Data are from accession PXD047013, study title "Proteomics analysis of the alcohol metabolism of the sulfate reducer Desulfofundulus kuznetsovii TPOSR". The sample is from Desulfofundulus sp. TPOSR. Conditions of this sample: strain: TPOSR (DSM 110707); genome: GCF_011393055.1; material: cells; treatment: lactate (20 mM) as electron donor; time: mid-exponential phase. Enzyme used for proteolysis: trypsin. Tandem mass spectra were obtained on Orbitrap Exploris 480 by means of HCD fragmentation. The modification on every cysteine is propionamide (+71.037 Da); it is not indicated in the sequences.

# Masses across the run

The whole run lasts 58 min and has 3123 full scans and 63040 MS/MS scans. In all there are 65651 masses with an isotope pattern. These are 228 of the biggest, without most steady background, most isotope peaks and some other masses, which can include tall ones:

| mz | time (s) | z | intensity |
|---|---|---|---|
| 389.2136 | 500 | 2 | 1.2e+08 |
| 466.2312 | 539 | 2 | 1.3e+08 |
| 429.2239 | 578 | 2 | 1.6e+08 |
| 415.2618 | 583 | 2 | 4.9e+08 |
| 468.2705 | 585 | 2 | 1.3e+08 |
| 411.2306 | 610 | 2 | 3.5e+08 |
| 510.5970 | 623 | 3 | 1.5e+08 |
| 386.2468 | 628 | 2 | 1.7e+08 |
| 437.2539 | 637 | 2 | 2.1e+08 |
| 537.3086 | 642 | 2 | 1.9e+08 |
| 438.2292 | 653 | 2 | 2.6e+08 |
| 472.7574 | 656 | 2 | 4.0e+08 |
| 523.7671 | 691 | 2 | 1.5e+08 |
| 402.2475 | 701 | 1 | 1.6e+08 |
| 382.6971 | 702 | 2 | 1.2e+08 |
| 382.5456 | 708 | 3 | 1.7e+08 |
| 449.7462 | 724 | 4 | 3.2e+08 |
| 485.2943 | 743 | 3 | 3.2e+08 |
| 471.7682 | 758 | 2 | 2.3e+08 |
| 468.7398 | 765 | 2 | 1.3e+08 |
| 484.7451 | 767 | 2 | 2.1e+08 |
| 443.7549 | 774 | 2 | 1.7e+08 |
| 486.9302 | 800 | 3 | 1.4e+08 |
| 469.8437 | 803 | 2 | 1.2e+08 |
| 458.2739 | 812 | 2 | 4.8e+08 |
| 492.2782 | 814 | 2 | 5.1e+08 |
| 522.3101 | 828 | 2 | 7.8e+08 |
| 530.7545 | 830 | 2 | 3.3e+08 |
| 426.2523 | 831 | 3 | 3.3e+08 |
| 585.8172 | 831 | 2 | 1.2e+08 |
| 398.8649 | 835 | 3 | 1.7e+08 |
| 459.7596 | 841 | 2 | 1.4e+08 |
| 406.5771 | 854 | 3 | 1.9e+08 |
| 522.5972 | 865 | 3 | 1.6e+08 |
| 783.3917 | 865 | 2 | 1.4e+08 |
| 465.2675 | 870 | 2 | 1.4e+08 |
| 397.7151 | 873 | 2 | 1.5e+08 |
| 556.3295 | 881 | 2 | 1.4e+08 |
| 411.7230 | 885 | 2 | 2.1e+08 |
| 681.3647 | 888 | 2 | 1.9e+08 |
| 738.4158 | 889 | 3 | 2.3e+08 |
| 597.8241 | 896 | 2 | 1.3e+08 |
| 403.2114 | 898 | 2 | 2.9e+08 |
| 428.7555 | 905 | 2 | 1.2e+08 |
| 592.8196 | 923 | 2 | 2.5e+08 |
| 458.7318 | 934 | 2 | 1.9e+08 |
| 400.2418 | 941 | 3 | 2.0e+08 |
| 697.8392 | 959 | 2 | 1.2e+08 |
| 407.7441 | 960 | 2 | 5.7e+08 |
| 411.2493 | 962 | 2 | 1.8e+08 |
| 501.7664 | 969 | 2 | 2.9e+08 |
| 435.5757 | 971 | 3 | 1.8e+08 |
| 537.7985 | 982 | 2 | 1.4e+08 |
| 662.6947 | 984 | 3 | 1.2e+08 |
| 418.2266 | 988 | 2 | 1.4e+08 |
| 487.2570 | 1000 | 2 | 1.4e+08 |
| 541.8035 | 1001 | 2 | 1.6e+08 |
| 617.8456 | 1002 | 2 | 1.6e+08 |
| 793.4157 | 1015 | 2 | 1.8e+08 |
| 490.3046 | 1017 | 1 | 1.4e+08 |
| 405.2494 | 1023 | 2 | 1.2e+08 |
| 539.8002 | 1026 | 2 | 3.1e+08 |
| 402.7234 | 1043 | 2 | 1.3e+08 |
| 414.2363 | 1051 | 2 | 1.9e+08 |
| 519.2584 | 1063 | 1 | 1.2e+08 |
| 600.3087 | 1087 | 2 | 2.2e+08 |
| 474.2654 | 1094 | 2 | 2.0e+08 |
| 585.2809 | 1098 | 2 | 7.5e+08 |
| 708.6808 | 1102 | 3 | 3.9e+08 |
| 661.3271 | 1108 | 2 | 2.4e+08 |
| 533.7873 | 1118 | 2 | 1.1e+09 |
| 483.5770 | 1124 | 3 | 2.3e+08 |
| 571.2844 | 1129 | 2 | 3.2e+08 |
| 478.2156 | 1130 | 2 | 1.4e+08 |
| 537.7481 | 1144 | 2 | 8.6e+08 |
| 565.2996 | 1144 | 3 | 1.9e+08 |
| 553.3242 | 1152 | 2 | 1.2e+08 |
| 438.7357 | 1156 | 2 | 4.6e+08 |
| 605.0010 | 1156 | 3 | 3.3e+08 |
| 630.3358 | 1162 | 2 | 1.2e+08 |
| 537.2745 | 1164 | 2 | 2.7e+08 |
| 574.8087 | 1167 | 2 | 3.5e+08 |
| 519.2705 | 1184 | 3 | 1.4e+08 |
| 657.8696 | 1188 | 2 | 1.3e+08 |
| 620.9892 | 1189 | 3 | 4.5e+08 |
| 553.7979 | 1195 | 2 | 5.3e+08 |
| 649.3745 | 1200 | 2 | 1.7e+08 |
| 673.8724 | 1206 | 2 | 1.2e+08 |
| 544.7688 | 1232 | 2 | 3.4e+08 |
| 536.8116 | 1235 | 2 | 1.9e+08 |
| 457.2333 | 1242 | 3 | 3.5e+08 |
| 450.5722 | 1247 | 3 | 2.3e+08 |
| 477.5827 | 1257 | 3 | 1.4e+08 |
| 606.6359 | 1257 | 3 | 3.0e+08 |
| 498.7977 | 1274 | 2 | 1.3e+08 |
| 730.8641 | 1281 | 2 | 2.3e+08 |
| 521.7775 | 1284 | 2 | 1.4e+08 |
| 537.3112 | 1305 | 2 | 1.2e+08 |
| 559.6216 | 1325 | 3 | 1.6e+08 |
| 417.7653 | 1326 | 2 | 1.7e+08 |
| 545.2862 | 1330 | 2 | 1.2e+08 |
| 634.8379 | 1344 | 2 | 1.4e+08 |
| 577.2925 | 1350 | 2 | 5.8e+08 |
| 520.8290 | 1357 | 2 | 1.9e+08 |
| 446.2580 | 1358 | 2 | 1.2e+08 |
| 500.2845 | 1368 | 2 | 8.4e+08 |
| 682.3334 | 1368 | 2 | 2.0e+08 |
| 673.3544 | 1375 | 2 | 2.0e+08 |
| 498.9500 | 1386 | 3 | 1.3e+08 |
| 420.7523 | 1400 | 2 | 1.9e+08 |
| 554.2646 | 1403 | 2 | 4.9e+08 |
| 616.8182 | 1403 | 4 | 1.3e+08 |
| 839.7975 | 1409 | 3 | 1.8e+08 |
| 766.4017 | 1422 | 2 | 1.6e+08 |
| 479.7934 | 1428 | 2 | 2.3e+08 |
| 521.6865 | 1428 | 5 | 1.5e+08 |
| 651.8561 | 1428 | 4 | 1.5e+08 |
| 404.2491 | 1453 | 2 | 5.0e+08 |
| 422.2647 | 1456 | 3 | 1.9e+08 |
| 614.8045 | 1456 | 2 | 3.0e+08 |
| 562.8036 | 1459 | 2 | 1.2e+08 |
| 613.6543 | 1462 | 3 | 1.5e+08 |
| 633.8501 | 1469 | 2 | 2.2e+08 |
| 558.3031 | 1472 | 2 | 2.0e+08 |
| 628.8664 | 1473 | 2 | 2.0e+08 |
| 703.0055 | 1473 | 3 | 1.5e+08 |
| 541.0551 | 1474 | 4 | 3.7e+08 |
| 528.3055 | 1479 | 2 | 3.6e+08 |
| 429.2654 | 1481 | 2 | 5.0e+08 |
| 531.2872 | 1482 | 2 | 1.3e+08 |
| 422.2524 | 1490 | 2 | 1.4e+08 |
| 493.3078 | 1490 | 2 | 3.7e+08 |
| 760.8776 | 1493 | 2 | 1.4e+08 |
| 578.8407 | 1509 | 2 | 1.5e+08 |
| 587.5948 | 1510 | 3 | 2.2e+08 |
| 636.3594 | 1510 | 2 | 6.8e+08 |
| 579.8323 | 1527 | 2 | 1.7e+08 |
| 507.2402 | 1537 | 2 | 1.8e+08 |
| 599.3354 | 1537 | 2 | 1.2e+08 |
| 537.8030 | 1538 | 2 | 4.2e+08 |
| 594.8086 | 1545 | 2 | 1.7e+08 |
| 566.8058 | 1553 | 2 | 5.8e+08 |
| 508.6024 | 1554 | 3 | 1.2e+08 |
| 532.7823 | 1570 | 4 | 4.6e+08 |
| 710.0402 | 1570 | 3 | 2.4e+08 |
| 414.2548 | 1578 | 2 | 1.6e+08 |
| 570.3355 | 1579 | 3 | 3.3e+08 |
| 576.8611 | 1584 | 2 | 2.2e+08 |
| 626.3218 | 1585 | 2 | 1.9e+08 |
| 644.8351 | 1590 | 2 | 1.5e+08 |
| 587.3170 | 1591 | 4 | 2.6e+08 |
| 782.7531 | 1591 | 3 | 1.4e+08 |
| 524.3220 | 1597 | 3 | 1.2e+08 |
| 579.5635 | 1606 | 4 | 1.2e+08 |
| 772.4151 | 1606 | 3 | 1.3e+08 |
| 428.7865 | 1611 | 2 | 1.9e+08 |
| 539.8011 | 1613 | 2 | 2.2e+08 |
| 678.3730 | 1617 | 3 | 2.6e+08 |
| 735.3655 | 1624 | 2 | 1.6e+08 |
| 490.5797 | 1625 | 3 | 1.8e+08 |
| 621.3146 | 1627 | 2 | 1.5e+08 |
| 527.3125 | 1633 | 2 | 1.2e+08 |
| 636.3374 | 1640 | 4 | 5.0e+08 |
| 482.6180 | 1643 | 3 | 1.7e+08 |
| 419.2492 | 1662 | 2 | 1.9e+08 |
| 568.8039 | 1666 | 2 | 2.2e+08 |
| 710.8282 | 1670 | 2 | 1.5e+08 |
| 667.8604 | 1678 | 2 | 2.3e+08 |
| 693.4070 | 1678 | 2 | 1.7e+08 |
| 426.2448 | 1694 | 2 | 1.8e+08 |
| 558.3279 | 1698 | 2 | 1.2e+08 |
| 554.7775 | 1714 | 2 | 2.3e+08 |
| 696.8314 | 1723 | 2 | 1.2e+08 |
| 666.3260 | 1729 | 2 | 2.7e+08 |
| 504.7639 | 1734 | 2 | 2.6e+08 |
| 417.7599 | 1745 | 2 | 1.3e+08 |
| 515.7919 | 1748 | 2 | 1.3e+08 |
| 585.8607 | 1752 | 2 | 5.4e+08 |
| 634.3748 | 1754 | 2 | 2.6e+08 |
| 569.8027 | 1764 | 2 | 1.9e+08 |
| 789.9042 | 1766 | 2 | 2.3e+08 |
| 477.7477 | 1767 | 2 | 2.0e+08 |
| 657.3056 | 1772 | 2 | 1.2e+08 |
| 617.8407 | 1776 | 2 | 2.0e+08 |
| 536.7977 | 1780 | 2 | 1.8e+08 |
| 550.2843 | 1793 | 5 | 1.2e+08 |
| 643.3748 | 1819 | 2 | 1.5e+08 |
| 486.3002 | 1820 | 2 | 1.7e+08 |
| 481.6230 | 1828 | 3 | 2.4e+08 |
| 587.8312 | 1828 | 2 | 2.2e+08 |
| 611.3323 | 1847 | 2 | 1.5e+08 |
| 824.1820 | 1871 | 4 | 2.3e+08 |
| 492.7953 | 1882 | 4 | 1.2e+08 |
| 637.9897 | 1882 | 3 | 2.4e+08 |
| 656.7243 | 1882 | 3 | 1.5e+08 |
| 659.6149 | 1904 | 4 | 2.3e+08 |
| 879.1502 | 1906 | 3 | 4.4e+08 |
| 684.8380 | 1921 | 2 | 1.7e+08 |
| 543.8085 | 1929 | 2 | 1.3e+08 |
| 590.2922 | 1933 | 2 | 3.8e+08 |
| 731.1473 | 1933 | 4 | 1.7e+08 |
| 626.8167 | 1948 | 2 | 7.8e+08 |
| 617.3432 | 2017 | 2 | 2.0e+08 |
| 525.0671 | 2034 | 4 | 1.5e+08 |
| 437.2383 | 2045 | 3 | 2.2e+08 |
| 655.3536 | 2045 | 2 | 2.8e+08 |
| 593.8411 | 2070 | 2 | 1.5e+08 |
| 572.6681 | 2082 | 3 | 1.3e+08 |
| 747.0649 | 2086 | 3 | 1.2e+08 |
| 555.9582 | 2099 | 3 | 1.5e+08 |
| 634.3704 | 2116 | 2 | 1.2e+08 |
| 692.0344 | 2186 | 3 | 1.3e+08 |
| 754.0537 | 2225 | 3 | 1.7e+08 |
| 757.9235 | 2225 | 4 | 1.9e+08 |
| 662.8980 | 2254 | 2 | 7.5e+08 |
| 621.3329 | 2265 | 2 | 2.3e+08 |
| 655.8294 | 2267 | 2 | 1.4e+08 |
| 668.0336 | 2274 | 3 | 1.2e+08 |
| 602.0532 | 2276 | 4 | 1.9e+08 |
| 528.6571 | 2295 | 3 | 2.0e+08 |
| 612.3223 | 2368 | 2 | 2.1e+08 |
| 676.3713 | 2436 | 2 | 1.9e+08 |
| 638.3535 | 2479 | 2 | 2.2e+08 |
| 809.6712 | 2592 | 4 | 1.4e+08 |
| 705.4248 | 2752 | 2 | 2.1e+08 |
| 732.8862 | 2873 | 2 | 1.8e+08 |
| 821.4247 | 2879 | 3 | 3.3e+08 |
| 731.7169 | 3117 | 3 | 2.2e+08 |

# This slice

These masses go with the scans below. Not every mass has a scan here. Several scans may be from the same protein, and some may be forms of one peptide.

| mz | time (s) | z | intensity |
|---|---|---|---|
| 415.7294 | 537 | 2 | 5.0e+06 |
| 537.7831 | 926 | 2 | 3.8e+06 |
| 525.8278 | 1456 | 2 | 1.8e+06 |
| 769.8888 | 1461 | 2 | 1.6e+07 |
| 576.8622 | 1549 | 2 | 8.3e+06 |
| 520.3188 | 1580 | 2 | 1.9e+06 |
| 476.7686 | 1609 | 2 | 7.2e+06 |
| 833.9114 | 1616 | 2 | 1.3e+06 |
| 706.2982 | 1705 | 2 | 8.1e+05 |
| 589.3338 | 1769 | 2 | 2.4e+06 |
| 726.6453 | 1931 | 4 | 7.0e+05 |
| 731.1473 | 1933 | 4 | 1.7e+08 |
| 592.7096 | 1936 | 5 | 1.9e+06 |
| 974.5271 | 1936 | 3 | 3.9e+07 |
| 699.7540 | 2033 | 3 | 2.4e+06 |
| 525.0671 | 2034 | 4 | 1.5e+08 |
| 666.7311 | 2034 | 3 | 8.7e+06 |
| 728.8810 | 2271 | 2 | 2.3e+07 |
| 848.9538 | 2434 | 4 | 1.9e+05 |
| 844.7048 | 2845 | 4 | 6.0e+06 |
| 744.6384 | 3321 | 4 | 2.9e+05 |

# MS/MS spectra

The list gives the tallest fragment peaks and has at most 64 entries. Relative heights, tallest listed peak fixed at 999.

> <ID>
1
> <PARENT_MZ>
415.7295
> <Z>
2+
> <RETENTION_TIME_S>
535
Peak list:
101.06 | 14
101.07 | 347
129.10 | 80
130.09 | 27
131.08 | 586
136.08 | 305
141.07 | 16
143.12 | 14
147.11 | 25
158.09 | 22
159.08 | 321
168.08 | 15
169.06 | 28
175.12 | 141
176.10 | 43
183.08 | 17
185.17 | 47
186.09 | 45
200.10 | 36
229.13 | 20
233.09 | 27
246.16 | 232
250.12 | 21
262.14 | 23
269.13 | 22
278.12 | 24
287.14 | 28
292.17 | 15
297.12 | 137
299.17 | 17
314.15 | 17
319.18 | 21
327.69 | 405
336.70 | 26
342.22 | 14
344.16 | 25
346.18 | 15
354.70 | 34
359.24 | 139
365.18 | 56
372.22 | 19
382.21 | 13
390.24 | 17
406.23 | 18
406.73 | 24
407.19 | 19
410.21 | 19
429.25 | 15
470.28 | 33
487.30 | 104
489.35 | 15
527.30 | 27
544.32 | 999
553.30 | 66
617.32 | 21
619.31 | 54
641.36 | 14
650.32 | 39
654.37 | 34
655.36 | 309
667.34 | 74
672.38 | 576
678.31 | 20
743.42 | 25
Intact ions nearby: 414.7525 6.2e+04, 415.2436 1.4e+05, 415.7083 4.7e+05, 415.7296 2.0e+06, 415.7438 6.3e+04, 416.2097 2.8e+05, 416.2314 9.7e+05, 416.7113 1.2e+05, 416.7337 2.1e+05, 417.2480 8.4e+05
Candidates:
- SAQGQLAR (99%)
Interpreted peaks: imm. Q = 101.07 | a2 = 131.08 | b2-H2O = 141.07 | y1-NH3 = 158.09 | b2 = 159.08 | y1 = 175.12 | internal QG = 186.09 | internal AQ = 200.10 | y2-NH3 = 229.13 | y2 = 246.16 | b3-H2O = 269.13 | b3 = 287.14 | internal GQL = 299.17 | internal QGQ = 314.15 | y6^2 = 336.70 | y3-NH3 = 342.22 | b4 = 344.16 | y3 = 359.24 | y7^2 = 372.22 | p-H2O^2 = 406.73 | y4-NH3 = 470.28 | y4 = 487.30 | y5-NH3 = 527.30 | y5 = 544.32 | y6-NH3 = 655.36 | y6 = 672.38 | y7 = 743.42

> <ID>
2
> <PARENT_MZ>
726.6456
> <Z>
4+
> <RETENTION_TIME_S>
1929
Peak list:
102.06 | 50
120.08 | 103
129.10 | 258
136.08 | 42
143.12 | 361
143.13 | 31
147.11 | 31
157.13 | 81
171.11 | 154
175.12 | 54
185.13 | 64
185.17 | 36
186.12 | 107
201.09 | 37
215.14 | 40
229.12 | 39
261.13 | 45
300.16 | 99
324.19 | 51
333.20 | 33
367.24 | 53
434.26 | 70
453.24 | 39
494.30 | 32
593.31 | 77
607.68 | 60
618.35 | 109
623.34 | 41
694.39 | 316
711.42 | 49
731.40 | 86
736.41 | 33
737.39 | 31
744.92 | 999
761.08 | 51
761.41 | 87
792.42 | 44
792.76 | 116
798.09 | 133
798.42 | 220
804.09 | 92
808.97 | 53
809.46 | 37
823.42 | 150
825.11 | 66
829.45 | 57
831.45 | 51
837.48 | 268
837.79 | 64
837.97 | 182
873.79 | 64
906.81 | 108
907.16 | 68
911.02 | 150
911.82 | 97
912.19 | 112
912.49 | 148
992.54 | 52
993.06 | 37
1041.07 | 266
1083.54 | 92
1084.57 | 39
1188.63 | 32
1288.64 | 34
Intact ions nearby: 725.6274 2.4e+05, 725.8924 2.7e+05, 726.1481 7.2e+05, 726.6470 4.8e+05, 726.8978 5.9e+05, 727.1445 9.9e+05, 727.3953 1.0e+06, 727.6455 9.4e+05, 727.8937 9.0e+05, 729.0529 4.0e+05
Candidates:
- GIELVE[-18.0106]AEPYFGKPGVPGVDRPPTQLR (65%)
- GIELVEAE[-18.0106]PYFGKPGVPGVDRPPTQLR (15%)
- anything else (20%)
Interpreted peaks (top candidate): imm. E = 102.06 | imm. F = 120.08 | imm. Y = 136.08 | a2 = 143.12 | b2 = 171.11 | y1 = 175.12 | internal GK = 186.12 | internal AE = 201.09 | internal PY = 261.13 | b3 = 300.16 | internal LVE[-18.0106] = 324.19 | internal FGK = 333.20 | y7^2 = 434.26 | internal ELVE[-18.0106] = 453.24 | b5-H2O = 494.30 | internal PYFGK = 593.31 | y17^3 = 607.68 | y11^2 = 618.35 | b6 = 623.34 | b7 = 694.39 | y6 = 711.42 | y14-NH3^2 = 736.41 | y20^3 = 737.39 | y14^2 = 744.92 | y21^3 = 761.08 | y21^3+i = 761.41 | y22^3 = 798.09 | y22^3+i = 798.42 | y15^2 = 808.97 | b8 = 823.42 | y16^2 = 837.48 | y17^2 = 911.02 | y25^3 = 911.82 | y18^2 = 992.54 | y19^2 = 1041.07 | b10 = 1083.54

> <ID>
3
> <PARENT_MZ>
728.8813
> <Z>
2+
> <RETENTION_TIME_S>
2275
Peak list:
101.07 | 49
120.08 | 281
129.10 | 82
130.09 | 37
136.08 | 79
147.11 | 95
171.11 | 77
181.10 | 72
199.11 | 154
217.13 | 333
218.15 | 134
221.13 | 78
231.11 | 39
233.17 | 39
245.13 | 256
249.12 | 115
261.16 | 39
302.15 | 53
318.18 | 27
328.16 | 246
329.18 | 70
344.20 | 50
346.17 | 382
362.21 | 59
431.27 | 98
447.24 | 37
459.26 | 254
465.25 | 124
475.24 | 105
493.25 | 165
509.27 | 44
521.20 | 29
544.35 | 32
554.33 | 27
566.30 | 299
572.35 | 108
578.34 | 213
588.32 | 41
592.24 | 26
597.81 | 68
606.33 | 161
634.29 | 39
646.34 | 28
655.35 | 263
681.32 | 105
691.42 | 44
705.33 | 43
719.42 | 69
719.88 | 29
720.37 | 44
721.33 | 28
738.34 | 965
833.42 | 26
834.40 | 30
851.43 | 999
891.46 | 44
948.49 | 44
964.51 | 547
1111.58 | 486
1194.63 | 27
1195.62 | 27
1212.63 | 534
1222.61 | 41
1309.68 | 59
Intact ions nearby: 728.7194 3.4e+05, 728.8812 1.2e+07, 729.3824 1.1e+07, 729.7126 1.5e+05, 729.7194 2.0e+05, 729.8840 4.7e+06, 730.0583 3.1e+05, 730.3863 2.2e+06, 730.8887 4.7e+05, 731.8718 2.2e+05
Candidates: unidentified

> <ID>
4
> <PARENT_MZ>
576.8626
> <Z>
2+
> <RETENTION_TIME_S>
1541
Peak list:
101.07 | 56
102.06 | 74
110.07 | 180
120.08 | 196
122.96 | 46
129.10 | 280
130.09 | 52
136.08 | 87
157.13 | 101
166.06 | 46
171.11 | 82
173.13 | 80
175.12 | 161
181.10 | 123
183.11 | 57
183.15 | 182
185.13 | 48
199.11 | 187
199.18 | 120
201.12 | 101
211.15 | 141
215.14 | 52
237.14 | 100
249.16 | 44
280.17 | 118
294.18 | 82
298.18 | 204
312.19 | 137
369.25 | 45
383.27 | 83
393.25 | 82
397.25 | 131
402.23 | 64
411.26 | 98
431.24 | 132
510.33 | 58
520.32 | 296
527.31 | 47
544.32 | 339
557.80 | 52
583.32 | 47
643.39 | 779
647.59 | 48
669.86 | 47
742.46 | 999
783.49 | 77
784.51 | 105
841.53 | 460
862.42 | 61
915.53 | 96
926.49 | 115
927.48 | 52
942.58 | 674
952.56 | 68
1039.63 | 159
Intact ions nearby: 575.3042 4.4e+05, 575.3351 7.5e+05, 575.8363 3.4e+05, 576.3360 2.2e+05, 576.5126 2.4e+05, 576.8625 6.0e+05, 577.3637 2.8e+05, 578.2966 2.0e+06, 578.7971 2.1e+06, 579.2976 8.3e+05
Candidates:
- LPTVVVIQQR (99%)
Interpreted peaks: imm. Q = 101.07 | internal PT-CO = 171.11 | internal TV-CO = 173.13 | y1 = 175.12 | internal PT-H2O = 181.10 | internal TV-H2O = 183.11 | a2 = 183.15 | internal PT = 199.11 | internal TV = 201.12 | b2 = 211.15 | internal PTV-H2O = 280.17 | b3-H2O = 294.18 | internal PTV = 298.18 | b3 = 312.19 | a4 = 383.27 | b4-H2O = 393.25 | internal PTVV = 397.25 | b4 = 411.26 | y3 = 431.24 | b5 = 510.33 | y9^2 = 520.32 | y4 = 544.32 | y5 = 643.39 | y6 = 742.46 | y7 = 841.53 | y8 = 942.58 | y9 = 1039.63

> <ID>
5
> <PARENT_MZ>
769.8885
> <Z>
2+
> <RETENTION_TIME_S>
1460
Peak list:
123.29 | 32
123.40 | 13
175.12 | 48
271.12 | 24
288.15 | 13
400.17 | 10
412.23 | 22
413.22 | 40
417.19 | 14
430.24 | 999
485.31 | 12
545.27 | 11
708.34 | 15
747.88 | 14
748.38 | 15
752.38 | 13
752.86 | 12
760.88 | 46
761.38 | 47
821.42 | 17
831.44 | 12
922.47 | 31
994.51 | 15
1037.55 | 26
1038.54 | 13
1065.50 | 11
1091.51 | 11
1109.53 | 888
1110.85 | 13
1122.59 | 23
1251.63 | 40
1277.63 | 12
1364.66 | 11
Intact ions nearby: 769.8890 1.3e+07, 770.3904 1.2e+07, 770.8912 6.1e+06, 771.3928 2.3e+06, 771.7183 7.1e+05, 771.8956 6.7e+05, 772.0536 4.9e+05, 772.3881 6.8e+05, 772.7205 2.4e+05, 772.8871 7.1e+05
Candidates:
- MRESLTIYDPASR (99%)
Interpreted peaks: y1 = 175.12 | b2-NH3 = 271.12 | b2 = 288.15 | b3-NH3 = 400.17 | y4-H2O = 412.23 | y4-NH3 = 413.22 | b3 = 417.19 | y4 = 430.24 | y5 = 545.27 | y6 = 708.34 | p-H2O^2 = 760.88 | p-NH3^2 = 761.38 | y7 = 821.42 | b7 = 831.44 | y8 = 922.47 | b8 = 994.51 | b9 = 1109.53 | y10 = 1122.59 | y11 = 1251.63 | b11 = 1277.63 | b12 = 1364.66

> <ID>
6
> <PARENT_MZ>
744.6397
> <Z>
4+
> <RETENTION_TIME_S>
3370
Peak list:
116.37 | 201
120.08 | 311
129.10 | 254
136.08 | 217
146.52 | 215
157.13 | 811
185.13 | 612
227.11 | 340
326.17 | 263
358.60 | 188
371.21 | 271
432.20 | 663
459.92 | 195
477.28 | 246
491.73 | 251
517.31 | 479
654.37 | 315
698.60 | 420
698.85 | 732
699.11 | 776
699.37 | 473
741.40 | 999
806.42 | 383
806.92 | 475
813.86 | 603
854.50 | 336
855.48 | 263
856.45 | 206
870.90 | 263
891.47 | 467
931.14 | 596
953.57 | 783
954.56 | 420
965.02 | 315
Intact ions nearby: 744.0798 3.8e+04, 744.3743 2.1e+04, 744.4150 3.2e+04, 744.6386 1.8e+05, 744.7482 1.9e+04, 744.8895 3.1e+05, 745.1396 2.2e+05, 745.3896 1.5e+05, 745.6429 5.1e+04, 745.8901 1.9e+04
Candidates: unknown

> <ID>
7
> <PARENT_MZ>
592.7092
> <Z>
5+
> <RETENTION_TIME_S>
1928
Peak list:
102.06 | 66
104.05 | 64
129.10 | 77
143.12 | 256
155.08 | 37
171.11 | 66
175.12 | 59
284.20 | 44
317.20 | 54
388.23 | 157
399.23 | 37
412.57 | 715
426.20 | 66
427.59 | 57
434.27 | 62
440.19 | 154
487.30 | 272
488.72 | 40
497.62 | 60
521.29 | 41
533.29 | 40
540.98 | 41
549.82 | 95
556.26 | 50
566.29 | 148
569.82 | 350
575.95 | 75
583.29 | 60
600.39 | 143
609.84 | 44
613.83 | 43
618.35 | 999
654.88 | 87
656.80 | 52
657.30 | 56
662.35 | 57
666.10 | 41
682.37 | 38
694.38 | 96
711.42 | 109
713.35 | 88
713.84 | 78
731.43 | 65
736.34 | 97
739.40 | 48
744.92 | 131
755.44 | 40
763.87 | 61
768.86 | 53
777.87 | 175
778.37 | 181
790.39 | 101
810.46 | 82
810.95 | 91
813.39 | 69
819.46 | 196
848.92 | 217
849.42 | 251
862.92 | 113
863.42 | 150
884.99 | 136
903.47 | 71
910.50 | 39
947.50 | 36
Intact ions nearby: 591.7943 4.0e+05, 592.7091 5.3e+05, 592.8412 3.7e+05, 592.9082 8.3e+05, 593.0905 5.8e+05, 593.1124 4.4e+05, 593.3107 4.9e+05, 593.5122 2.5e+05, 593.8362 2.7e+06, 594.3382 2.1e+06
Candidates:
- GIELVEAEPYFGKPGVPGVDRPPTQLR + a calcium ion in place of two protons (+37.947 Da) (site open) (40%)
- anything else (60%)
Interpreted peaks: imm. E = 102.06 | a2 = 143.12 | internal PG = 155.08 | b2 = 171.11 | y1 = 175.12 | y3-NH3 = 399.23 | y11^3 = 412.57 | y7^2 = 434.27 | y10^2 = 569.82 | y11-NH3^2 = 609.84 | y11^2 = 618.35 | y19^3 = 694.38 | y6 = 711.42 | b13^2 = 736.34 | y14^2 = 744.92 | b15^2 = 813.39 | b16^2 = 862.92 | b16^2+i = 863.42

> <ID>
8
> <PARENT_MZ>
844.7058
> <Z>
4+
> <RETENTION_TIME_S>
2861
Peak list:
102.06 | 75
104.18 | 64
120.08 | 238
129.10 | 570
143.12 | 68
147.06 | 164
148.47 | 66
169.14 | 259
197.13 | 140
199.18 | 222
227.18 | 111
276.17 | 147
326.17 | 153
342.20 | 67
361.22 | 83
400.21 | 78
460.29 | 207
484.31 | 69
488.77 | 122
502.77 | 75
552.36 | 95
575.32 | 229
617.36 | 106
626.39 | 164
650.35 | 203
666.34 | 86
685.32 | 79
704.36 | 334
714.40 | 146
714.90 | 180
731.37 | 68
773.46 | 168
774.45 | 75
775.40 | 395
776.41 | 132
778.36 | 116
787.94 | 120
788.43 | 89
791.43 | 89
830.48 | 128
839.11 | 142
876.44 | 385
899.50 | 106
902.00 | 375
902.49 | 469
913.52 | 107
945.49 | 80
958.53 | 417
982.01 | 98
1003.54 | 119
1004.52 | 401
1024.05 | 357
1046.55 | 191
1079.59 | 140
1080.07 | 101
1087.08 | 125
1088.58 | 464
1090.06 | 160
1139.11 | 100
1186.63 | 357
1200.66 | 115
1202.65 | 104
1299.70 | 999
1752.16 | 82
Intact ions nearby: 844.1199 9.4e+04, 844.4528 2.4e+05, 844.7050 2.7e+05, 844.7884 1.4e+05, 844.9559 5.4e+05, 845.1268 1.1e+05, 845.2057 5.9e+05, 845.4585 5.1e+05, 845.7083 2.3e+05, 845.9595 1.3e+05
Candidates:
- LLKEAAFGCPVEMLDLFKPGVGITAEDVVSR (99%)
Interpreted peaks: imm. E = 102.06 | imm. F = 120.08 | b3-H2O^2 = 169.14 | internal PV = 197.13 | a2 = 199.18 | b2 = 227.18 | internal FK = 276.17 | internal PVE = 326.17 | internal LDL = 342.20 | y3 = 361.22 | y4 = 460.29 | b4 = 484.31 | b9^2 = 502.77 | y5 = 575.32 | b6 = 626.39 | y13^2 = 650.35 | internal PVEMLD = 685.32 | y6 = 704.36 | y14^2 = 714.40 | b7 = 773.46 | y7 = 775.40 | y15^2 = 787.94 | y22^3 = 791.43 | b8 = 830.48 | y8 = 876.44 | y17^2 = 902.00 | y18^2 = 958.53 | b9 = 1004.52 | y19^2 = 1024.05 | y10 = 1046.55 | y20-H2O^2 = 1079.59 | y20-NH3^2 = 1080.07 | y20^2 = 1088.58 | y22^2 = 1186.63 | b11 = 1200.66 | y12 = 1202.65 | y13 = 1299.70

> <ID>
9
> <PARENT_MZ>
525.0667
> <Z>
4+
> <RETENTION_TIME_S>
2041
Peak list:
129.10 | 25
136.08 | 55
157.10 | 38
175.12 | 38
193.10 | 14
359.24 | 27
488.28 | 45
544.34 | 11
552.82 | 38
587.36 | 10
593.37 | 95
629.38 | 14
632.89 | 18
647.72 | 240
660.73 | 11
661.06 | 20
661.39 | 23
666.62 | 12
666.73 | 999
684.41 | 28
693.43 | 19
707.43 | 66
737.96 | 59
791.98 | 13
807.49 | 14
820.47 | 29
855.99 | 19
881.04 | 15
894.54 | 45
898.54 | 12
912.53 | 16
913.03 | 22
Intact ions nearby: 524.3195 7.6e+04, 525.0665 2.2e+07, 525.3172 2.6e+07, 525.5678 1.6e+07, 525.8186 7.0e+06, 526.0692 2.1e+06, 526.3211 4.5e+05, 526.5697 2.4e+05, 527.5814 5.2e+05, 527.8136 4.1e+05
Candidates:
- VGYFRPITLRPLPVEAIR (99%)
Interpreted peaks: a2 = 129.10 | imm. Y = 136.08 | b2 = 157.10 | y1 = 175.12 | y3 = 359.24 | y4 = 488.28 | y14^3 = 544.34 | y5 = 587.36 | y15^3 = 593.37 | y11^2 = 632.89 | y16^3 = 647.72 | y17^3 = 666.73 | y6 = 684.41 | b12^2 = 707.43 | y13^2 = 737.96 | y14-NH3^2 = 807.49 | y15-NH3^2 = 881.04 | y8 = 894.54

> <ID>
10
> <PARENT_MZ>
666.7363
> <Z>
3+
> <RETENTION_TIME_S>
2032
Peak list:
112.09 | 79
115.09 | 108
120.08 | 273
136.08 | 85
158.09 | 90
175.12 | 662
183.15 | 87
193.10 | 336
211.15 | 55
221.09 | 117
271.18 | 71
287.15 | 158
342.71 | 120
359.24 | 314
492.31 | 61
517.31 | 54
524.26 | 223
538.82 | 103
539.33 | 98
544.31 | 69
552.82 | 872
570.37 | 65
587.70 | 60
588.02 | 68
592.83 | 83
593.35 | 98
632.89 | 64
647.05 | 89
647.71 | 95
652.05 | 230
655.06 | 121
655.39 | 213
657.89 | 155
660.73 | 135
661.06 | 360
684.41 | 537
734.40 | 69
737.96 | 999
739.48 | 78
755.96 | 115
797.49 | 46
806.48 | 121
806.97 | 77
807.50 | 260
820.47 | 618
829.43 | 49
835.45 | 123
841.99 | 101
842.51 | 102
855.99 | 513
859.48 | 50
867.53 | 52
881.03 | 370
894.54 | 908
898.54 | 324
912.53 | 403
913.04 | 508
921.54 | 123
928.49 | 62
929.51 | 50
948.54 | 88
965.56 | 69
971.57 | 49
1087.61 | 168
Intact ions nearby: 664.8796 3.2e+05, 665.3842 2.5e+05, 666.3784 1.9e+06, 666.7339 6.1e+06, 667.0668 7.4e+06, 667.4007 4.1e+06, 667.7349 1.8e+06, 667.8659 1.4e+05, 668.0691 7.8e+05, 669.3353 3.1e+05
Against scan 9, this peptide measures about 99.05 Da lighter. The two peak together, so the shorter may have broken off the longer in the ion source. Shared peaks include that scan's y1, y3, y6, y8, y11^2 and y13^2. Moved by the same mass, divided by the ion's charge: that scan's b12^2 to 657.89 (b11^2 here).
Candidates:
- GYFRPITLRPLPVEAIR (90%)
Interpreted peaks: imm. R-NH3 = 112.09 | imm. F = 120.08 | imm. Y = 136.08 | y1-NH3 = 158.09 | y1 = 175.12 | internal PI-CO = 183.15 | a2 = 193.10 | internal PI = 211.15 | b2 = 221.09 | y2-NH3 = 271.18 | y6^2 = 342.71 | y3 = 359.24 | y9-NH3^2 = 517.31 | b4 = 524.26 | b9-NH3^2 = 544.31 | b9^2 = 552.82 | y11^2 = 632.89 | b11^2 = 657.89 | p-NH3^3 = 661.06 | y6 = 684.41 | b6 = 734.40 | y13^2 = 737.96 | b13^2 = 755.96 | y7 = 797.49 | y14-NH3^2 = 807.50 | b14^2 = 820.47 | b7 = 835.45 | b15^2 = 855.99 | y15-NH3^2 = 881.03 | y8 = 894.54 | b16^2 = 912.53 | b16^2+i = 913.04 | b8 = 948.54 | b9-NH3 = 1087.61

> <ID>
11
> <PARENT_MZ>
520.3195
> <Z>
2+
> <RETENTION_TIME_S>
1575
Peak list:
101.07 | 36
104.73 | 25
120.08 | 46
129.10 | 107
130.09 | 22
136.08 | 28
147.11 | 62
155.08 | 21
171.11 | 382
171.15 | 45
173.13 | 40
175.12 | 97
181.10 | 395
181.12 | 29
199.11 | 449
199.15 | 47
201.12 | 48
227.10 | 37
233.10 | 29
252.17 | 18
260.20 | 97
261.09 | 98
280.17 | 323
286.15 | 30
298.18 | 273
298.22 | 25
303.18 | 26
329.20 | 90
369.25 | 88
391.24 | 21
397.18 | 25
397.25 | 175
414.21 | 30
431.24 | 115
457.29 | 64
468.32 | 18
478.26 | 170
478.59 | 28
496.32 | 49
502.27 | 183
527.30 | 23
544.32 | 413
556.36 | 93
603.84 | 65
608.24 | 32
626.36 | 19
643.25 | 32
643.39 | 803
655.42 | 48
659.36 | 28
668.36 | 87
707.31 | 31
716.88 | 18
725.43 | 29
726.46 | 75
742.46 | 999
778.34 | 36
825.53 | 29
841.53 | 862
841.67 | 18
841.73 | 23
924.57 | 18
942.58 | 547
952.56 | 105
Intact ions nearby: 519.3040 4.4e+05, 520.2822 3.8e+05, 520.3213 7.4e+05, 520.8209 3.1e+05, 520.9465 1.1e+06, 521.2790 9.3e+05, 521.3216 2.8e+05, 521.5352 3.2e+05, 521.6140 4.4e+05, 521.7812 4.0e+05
Against scan 4, the neutral mass is about 113.09 Da lighter. The peaks in common include scan 4's y1, y3, y4, y5, y6, y7 and y8. Shifted by that mass: that scan's b3 to 199.11 (b2 here), b4 to 298.18 (b3 here), b5 to 397.25 (b4 here).
Candidates:
- PTVVVIQQR (99%)
Interpreted peaks: imm. Q = 101.07 | a2 = 171.11 | internal VV-CO = 171.15 | internal TV-CO = 173.13 | y1 = 175.12 | b2-H2O = 181.10 | b2 = 199.11 | internal VV = 199.15 | internal TV = 201.12 | b3-H2O = 280.17 | y2-NH3 = 286.15 | b3 = 298.18 | y2 = 303.18 | a4 = 369.25 | b4 = 397.25 | y3-NH3 = 414.21 | y3 = 431.24 | a5 = 468.32 | b5 = 496.32 | y4-NH3 = 527.30 | y4 = 544.32 | y5 = 643.39 | y6-NH3 = 725.43 | y6 = 742.46 | y7 = 841.53 | y8-H2O = 924.57 | y8 = 942.58

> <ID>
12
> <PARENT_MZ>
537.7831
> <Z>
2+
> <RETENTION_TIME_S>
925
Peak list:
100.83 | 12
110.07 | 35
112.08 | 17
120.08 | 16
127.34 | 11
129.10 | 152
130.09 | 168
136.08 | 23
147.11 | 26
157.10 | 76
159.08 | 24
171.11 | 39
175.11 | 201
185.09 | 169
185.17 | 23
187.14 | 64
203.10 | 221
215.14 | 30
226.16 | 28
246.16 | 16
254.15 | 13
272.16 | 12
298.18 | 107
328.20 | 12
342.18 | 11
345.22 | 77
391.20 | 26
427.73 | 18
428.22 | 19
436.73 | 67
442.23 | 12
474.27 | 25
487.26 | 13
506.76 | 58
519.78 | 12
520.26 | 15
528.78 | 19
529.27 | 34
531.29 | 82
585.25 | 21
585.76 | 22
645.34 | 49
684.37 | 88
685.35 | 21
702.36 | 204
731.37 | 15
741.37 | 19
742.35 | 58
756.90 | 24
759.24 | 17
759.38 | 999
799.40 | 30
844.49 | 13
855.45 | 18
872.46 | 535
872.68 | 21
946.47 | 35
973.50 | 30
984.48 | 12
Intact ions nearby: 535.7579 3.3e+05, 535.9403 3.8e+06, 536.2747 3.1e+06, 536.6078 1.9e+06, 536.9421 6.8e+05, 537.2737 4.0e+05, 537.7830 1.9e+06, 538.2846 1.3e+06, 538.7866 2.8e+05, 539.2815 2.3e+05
Candidates:
- TTLGGNGEGLR (99%)
Interpreted peaks: internal LG = 171.11 | a2 = 175.11 | b2-H2O = 185.09 | internal TL-CO = 187.14 | b2 = 203.10 | internal TL = 215.14 | internal TLG-H2O = 254.15 | internal TLG = 272.16 | b3-H2O = 298.18 | y3-NH3 = 328.20 | internal LGGN = 342.18 | y3 = 345.22 | y9-H2O^2 = 427.73 | y9-NH3^2 = 428.22 | y9^2 = 436.73 | y4 = 474.27 | y10^2 = 487.26 | p-H2O^2 = 528.78 | p-NH3^2 = 529.27 | y5 = 531.29 | y6 = 645.34 | y7 = 702.36 | y8-H2O = 741.37 | y8-NH3 = 742.35 | y8 = 759.38 | y9 = 872.46 | y10 = 973.50

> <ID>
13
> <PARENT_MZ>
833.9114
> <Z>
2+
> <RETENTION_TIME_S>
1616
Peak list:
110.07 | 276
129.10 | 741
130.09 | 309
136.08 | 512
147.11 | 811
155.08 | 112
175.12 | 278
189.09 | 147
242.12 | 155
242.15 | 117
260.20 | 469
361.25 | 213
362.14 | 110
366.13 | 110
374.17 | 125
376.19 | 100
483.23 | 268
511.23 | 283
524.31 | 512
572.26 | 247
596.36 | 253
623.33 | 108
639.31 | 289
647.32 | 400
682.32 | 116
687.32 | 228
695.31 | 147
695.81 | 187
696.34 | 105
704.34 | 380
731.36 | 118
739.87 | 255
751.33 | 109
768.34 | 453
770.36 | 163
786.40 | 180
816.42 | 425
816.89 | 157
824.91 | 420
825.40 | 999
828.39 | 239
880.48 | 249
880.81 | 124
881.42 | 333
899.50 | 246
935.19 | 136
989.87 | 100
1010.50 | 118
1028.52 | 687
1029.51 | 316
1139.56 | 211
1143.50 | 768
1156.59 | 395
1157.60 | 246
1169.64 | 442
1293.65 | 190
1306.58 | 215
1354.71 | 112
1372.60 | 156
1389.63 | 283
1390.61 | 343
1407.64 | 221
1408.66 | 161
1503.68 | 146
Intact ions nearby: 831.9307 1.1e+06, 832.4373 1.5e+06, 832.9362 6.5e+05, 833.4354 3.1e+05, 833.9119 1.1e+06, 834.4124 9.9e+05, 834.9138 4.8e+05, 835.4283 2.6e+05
Candidates:
- STANHQELFDYTIK (99%)
Interpreted peaks: imm. H = 110.07 | y1-H2O = 129.10 | y1-NH3 = 130.09 | imm. Y = 136.08 | y1 = 147.11 | b2 = 189.09 | b3-H2O = 242.12 | y2 = 260.20 | y3 = 361.25 | b4 = 374.17 | internal LFD = 376.19 | a5 = 483.23 | b5 = 511.23 | y4 = 524.31 | b10^2 = 572.26 | y10^2 = 647.32 | b12-H2O^2 = 695.31 | b12-NH3^2 = 695.81 | y11^2 = 704.34 | y12-NH3^2 = 731.36 | y12^2 = 739.87 | b7 = 768.34 | y6 = 786.40 | p-H2O^2 = 824.91 | p-NH3^2 = 825.40 | b8 = 881.42 | y7 = 899.50 | y8-H2O = 1010.50 | y8 = 1028.52 | y9-NH3 = 1139.56 | b10 = 1143.50 | y9 = 1156.59 | y10 = 1293.65 | b11 = 1306.58 | b12-H2O = 1389.63 | b12-NH3 = 1390.61 | b12 = 1407.64 | b13-NH3 = 1503.68

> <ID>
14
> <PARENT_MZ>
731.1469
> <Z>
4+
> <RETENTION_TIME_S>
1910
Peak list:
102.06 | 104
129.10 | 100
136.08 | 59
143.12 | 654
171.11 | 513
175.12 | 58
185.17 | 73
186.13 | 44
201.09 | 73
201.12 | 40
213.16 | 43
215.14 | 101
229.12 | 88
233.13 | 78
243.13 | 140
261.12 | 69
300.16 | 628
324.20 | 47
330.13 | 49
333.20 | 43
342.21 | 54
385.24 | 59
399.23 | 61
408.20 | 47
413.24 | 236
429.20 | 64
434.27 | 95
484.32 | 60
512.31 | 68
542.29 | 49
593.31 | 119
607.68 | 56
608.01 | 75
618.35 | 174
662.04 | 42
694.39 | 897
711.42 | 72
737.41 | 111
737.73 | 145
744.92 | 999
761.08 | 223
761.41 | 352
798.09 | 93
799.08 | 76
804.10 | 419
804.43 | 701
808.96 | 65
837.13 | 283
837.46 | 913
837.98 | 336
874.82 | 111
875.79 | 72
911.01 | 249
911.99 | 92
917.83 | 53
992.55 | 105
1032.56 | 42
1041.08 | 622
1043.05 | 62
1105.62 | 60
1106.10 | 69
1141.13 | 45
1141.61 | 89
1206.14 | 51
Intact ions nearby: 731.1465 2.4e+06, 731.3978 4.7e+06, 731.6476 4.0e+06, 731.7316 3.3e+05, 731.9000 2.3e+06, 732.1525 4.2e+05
Candidates:
- GIELVEAEPYFGKPGVPGVDRPPTQLR (99%)
Interpreted peaks: imm. E = 102.06 | imm. Y = 136.08 | a2 = 143.12 | b2 = 171.11 | y1 = 175.12 | internal LV-CO = 185.17 | internal GK = 186.13 | internal EA = 201.09 | internal VE-CO = 201.12 | internal LV = 213.16 | internal IE-CO = 215.14 | internal VE = 229.12 | internal PY-CO = 233.13 | internal IE = 243.13 | internal PY = 261.12 | b3 = 300.16 | internal ELV-H2O = 324.20 | internal EAE = 330.13 | internal FGK = 333.20 | internal ELV = 342.21 | a4 = 385.24 | internal PYF = 408.20 | b4 = 413.24 | internal VEAE = 429.20 | y7^2 = 434.27 | a5 = 484.32 | b5 = 512.31 | internal PYFGK = 593.31 | y17^3 = 607.68 | y17^3+i = 608.01 | y11^2 = 618.35 | y18^3 = 662.04 | y19^3 = 694.39 | y6 = 711.42 | b21^3 = 737.73 | y14^2 = 744.92 | y21^3 = 761.08 | y21^3+i = 761.41 | y22^3 = 804.10 | y22^3+i = 804.43 | y15^2 = 808.96 | y24^3 = 874.82 | y17^2 = 911.01 | y25^3 = 917.83 | y18^2 = 992.55 | y19-NH3^2 = 1032.56 | y19^2 = 1041.08 | y21^2 = 1141.13

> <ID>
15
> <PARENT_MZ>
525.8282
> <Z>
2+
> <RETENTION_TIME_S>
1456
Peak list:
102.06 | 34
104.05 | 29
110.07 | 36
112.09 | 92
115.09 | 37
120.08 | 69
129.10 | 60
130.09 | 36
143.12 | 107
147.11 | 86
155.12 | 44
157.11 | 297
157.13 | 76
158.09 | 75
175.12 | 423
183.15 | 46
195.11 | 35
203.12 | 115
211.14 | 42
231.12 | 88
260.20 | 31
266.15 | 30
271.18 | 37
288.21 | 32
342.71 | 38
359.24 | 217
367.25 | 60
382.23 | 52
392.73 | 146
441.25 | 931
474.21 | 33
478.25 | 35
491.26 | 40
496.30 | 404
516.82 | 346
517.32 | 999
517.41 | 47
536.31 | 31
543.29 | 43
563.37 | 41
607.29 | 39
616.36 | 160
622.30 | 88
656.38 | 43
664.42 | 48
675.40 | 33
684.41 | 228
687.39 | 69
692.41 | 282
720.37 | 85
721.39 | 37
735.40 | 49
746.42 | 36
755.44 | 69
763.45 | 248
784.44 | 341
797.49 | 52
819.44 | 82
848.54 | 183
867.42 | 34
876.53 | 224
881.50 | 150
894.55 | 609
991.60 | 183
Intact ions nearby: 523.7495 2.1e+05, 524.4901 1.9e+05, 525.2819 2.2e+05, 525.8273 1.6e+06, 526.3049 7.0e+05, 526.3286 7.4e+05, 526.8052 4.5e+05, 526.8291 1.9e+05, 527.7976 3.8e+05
Compared with scan 10, the neutral mass is about 947.55 Da lighter. The peaks in common include that scan's y1, y3, y6, y6^2, y7 and y8.
Candidates:
- RPLPVEAIR (99%)
Interpreted peaks: imm. E = 102.06 | imm. R-NH3 = 112.09 | y1-H2O = 157.11 | y1-NH3 = 158.09 | y1 = 175.12 | internal PL-CO = 183.15 | internal PL = 211.14 | y2-NH3 = 271.18 | y2 = 288.21 | y6^2 = 342.71 | y3 = 359.24 | b3 = 367.25 | b7^2 = 382.23 | p-H2O^2 = 516.82 | p-NH3^2 = 517.32 | internal PLPVE = 536.31 | b5 = 563.37 | b6-NH3 = 675.40 | y6 = 684.41 | b6 = 692.41 | b7-NH3 = 746.42 | b7 = 763.45 | y7 = 797.49 | a8 = 848.54 | b8 = 876.53 | y8 = 894.55

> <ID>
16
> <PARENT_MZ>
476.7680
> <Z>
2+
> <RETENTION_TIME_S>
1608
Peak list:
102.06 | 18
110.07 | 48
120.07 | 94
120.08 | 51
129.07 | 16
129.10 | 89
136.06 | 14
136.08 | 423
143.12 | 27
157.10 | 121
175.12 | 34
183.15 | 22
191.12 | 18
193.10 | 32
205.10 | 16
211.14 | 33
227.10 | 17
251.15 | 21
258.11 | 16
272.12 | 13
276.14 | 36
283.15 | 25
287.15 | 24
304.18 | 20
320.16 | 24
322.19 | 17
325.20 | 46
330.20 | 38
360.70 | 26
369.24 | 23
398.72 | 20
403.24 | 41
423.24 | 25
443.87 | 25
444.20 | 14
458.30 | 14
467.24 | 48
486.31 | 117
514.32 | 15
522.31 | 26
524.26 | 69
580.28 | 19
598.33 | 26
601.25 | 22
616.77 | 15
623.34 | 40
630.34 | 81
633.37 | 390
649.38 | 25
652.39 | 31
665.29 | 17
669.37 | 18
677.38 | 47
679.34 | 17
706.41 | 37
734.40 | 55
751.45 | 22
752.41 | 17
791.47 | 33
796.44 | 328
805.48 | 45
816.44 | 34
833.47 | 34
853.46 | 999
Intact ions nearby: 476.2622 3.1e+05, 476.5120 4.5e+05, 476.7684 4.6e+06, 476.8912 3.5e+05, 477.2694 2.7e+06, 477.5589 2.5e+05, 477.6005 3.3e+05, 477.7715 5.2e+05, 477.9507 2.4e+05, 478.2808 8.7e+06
Candidates:
- VGYFRPIT (99%)
Interpreted peaks: y1-H2O = 102.06 | y1 = 120.07 | imm. F = 120.08 | a2 = 129.10 | imm. Y = 136.08 | b2 = 157.10 | internal PI-CO = 183.15 | internal PI = 211.14 | internal FR = 304.18 | b3 = 320.16 | y3 = 330.20 | b6^2 = 360.70 | y6^2 = 398.72 | internal YFR = 467.24 | y4 = 486.31 | internal FRPI = 514.32 | internal GYFR = 524.26 | b5 = 623.34 | y5 = 633.37 | y6 = 796.44 | a7 = 805.48 | b7 = 833.47 | y7 = 853.46

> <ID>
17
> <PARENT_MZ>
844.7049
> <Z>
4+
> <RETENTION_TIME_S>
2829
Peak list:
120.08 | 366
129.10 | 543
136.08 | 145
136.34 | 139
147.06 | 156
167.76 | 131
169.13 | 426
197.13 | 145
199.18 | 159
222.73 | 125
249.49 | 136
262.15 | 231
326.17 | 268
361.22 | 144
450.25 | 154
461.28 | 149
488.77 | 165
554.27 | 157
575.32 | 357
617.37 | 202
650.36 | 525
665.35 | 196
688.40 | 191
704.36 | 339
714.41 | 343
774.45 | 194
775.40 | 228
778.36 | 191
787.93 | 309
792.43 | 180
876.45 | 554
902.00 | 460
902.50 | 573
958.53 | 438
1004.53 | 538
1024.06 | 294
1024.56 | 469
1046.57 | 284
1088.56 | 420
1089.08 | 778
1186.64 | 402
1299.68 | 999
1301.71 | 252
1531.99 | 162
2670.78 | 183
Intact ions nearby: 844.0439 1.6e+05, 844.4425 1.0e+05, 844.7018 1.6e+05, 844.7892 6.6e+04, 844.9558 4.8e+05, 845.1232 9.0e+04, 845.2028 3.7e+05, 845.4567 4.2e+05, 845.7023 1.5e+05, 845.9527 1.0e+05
The same precursor as scan 8. Shared peaks include that scan's y13^2, y14^2, y15^2, y17^2, y18^2, y19^2, y20^2 and y22^2.
Candidates:
- LLKEAAFGCPVEMLDLFKPGVGITAEDVVSR (99%)
Interpreted peaks: imm. F = 120.08 | b3-H2O^2 = 169.13 | internal PV = 197.13 | a2 = 199.18 | y2 = 262.15 | internal PVE = 326.17 | y3 = 361.22 | y5 = 575.32 | y13^2 = 650.36 | b12^2 = 665.35 | y6 = 704.36 | y14^2 = 714.41 | y7 = 775.40 | y15^2 = 787.93 | y8 = 876.45 | y17^2 = 902.00 | y17^2+i = 902.50 | y18^2 = 958.53 | b9 = 1004.53 | y19^2 = 1024.06 | y19^2+i = 1024.56 | y10 = 1046.57 | y20^2 = 1088.56 | y22^2 = 1186.64

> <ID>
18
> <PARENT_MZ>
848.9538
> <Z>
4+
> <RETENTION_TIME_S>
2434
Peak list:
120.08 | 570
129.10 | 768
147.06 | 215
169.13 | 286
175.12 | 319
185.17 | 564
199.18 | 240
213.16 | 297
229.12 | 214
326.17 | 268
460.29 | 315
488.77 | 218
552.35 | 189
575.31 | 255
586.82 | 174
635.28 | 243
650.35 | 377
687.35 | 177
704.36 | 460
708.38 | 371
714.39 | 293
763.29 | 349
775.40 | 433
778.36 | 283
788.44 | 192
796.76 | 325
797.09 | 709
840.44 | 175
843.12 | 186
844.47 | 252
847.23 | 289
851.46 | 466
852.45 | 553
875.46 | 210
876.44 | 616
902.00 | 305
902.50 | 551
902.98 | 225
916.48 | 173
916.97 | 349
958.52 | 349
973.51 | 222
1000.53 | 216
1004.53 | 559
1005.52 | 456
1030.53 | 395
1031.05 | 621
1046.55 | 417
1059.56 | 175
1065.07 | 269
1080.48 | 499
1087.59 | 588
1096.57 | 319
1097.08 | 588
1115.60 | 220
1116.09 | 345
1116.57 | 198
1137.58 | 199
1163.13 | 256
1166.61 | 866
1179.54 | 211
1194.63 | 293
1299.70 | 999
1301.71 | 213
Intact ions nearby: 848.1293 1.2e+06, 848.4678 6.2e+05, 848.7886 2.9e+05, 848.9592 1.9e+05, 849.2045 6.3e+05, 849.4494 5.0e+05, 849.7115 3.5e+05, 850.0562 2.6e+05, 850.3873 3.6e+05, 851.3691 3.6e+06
Candidates:
- LLKEAAFGCPVEM[+15.9949]LDLFKPGVGITAEDVVSR via the M+1 peak (85%)
- anything else (15%)
Interpreted peaks: imm. F = 120.08 | b3-H2O^2 = 169.13 | y1 = 175.12 | a2 = 199.18 | internal PVE = 326.17 | y4 = 460.29 | y5 = 575.31 | y13^2 = 650.35 | y6 = 704.36 | y14^2 = 714.39 | y7 = 775.40 | y22^3 = 796.76 | y22^3+i = 797.09 | y16^2 = 844.47 | y8 = 876.44 | y17^2 = 902.00 | y17^2+i = 902.50 | y18^2 = 958.52 | b9 = 1004.53 | y10 = 1046.55 | y20^2 = 1096.57 | y20^2+i = 1097.08 | y21-NH3^2 = 1137.58 | y22^2 = 1194.63 | y13 = 1299.70

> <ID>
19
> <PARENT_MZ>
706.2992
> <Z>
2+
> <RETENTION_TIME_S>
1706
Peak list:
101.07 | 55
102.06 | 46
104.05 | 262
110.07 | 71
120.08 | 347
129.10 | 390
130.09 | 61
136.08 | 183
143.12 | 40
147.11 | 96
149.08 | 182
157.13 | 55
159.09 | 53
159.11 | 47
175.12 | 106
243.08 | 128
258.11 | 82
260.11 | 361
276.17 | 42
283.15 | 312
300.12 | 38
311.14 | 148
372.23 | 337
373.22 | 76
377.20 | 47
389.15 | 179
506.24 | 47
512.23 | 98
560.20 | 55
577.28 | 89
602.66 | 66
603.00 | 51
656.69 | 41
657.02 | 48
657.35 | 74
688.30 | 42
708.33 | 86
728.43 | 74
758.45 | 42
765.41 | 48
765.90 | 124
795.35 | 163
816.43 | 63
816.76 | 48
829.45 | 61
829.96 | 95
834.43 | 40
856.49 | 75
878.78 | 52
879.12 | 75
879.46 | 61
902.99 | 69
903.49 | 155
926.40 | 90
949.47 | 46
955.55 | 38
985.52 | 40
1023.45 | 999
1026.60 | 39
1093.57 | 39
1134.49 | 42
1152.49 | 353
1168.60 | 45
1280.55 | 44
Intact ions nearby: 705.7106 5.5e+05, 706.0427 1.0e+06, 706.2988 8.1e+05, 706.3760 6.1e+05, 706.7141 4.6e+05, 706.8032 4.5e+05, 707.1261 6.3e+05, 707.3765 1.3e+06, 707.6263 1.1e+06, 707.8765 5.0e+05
Candidates:
- MQEPMSMAEAMR (99%)
Interpreted peaks: imm. Q = 101.07 | imm. E = 102.06 | imm. M = 104.05 | y1 = 175.12 | b2-NH3 = 243.08 | internal QE = 258.11 | b2 = 260.11 | y3 = 377.20 | b3 = 389.15 | y4 = 506.24 | y9^2 = 512.23 | y5 = 577.28 | y6 = 708.33 | y7 = 795.35 | y8 = 926.40 | y9 = 1023.45 | y10-H2O = 1134.49 | y10 = 1152.49 | y11 = 1280.55

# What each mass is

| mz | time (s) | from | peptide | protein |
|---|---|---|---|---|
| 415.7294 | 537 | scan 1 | SAQGQLAR | 2-oxoglutarate ferredoxin oxidoreductase subunit alpha (A0A1M6HUB1) |
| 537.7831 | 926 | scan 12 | TTLGGNGEGLR | 2-oxoglutarate ferredoxin oxidoreductase subunit alpha (A0A1M6HUB1) |
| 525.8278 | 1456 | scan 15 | RPLPVEAIR | 2-oxoglutarate ferredoxin oxidoreductase subunit alpha (A0A1M6HUB1) |
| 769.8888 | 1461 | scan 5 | MRESLTIYDPASR | 2-oxoglutarate ferredoxin oxidoreductase subunit alpha (A0A1M6HUB1) |
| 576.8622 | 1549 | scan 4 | LPTVVVIQQR | 2-oxoglutarate ferredoxin oxidoreductase subunit alpha (A0A1M6HUB1) |
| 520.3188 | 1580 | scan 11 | PTVVVIQQR | 2-oxoglutarate ferredoxin oxidoreductase subunit alpha (A0A1M6HUB1) |
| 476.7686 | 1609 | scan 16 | VGYFRPIT | 2-oxoglutarate ferredoxin oxidoreductase subunit alpha (A0A1M6HUB1) |
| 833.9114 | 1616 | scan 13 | STANHQELFDYTIK | 2-oxoglutarate ferredoxin oxidoreductase subunit alpha (A0A1M6HUB1) |
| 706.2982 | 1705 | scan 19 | MQEPMSMAEAMR | 2-oxoglutarate ferredoxin oxidoreductase subunit alpha (A0A1M6HUB1) |
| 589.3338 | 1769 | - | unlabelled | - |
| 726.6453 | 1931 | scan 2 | GIELVE[-18.0106]AEPYFGKPGVPGVDRPPTQLR (uncertain) | 2-oxoglutarate ferredoxin oxidoreductase subunit alpha (A0A1M6HUB1), if the peptide is right |
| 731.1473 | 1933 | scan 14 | GIELVEAEPYFGKPGVPGVDRPPTQLR | 2-oxoglutarate ferredoxin oxidoreductase subunit alpha (A0A1M6HUB1) |
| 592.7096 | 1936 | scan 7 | GIELVEAEPYFGKPGVPGVDRPPTQLR, carrying a calcium ion in place of two protons (+37.947 Da) at an undetermined site (only a guess) | 2-oxoglutarate ferredoxin oxidoreductase subunit alpha (A0A1M6HUB1), if the peptide is right |
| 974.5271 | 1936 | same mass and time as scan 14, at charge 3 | GIELVEAEPYFGKPGVPGVDRPPTQLR | 2-oxoglutarate ferredoxin oxidoreductase subunit alpha (A0A1M6HUB1) |
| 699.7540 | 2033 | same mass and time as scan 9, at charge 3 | VGYFRPITLRPLPVEAIR | 2-oxoglutarate ferredoxin oxidoreductase subunit alpha (A0A1M6HUB1) |
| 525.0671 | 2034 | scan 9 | VGYFRPITLRPLPVEAIR | 2-oxoglutarate ferredoxin oxidoreductase subunit alpha (A0A1M6HUB1) |
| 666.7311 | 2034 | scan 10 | GYFRPITLRPLPVEAIR | 2-oxoglutarate ferredoxin oxidoreductase subunit alpha (A0A1M6HUB1) |
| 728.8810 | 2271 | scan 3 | unlabelled | - |
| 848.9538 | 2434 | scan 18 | LLKEAAFGCPVEM[+15.9949]LDLFKPGVGITAEDVVSR via the M+1 peak | 2-oxoglutarate ferredoxin oxidoreductase subunit alpha (A0A1M6HUB1) |
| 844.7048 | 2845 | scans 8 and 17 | LLKEAAFGCPVEMLDLFKPGVGITAEDVVSR | 2-oxoglutarate ferredoxin oxidoreductase subunit alpha (A0A1M6HUB1) |
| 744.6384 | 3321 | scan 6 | unlabelled | - |

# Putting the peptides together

- Scans 1, 4, 5, 8, 9, 10, 11, 12, 13, 14, 15, 16, 17, 18 and 19: 13 peptides of 2-oxoglutarate ferredoxin oxidoreductase subunit alpha (SAMN02745219_02100, A0A1M6HUB1, Desulfofundulus thermosubterraneus). These scans cover residues 93-114, 132-142, 146-159, 182-221, 287-304 and 318-356 of its 362 residues. Scans 2 and 7 may belong here too.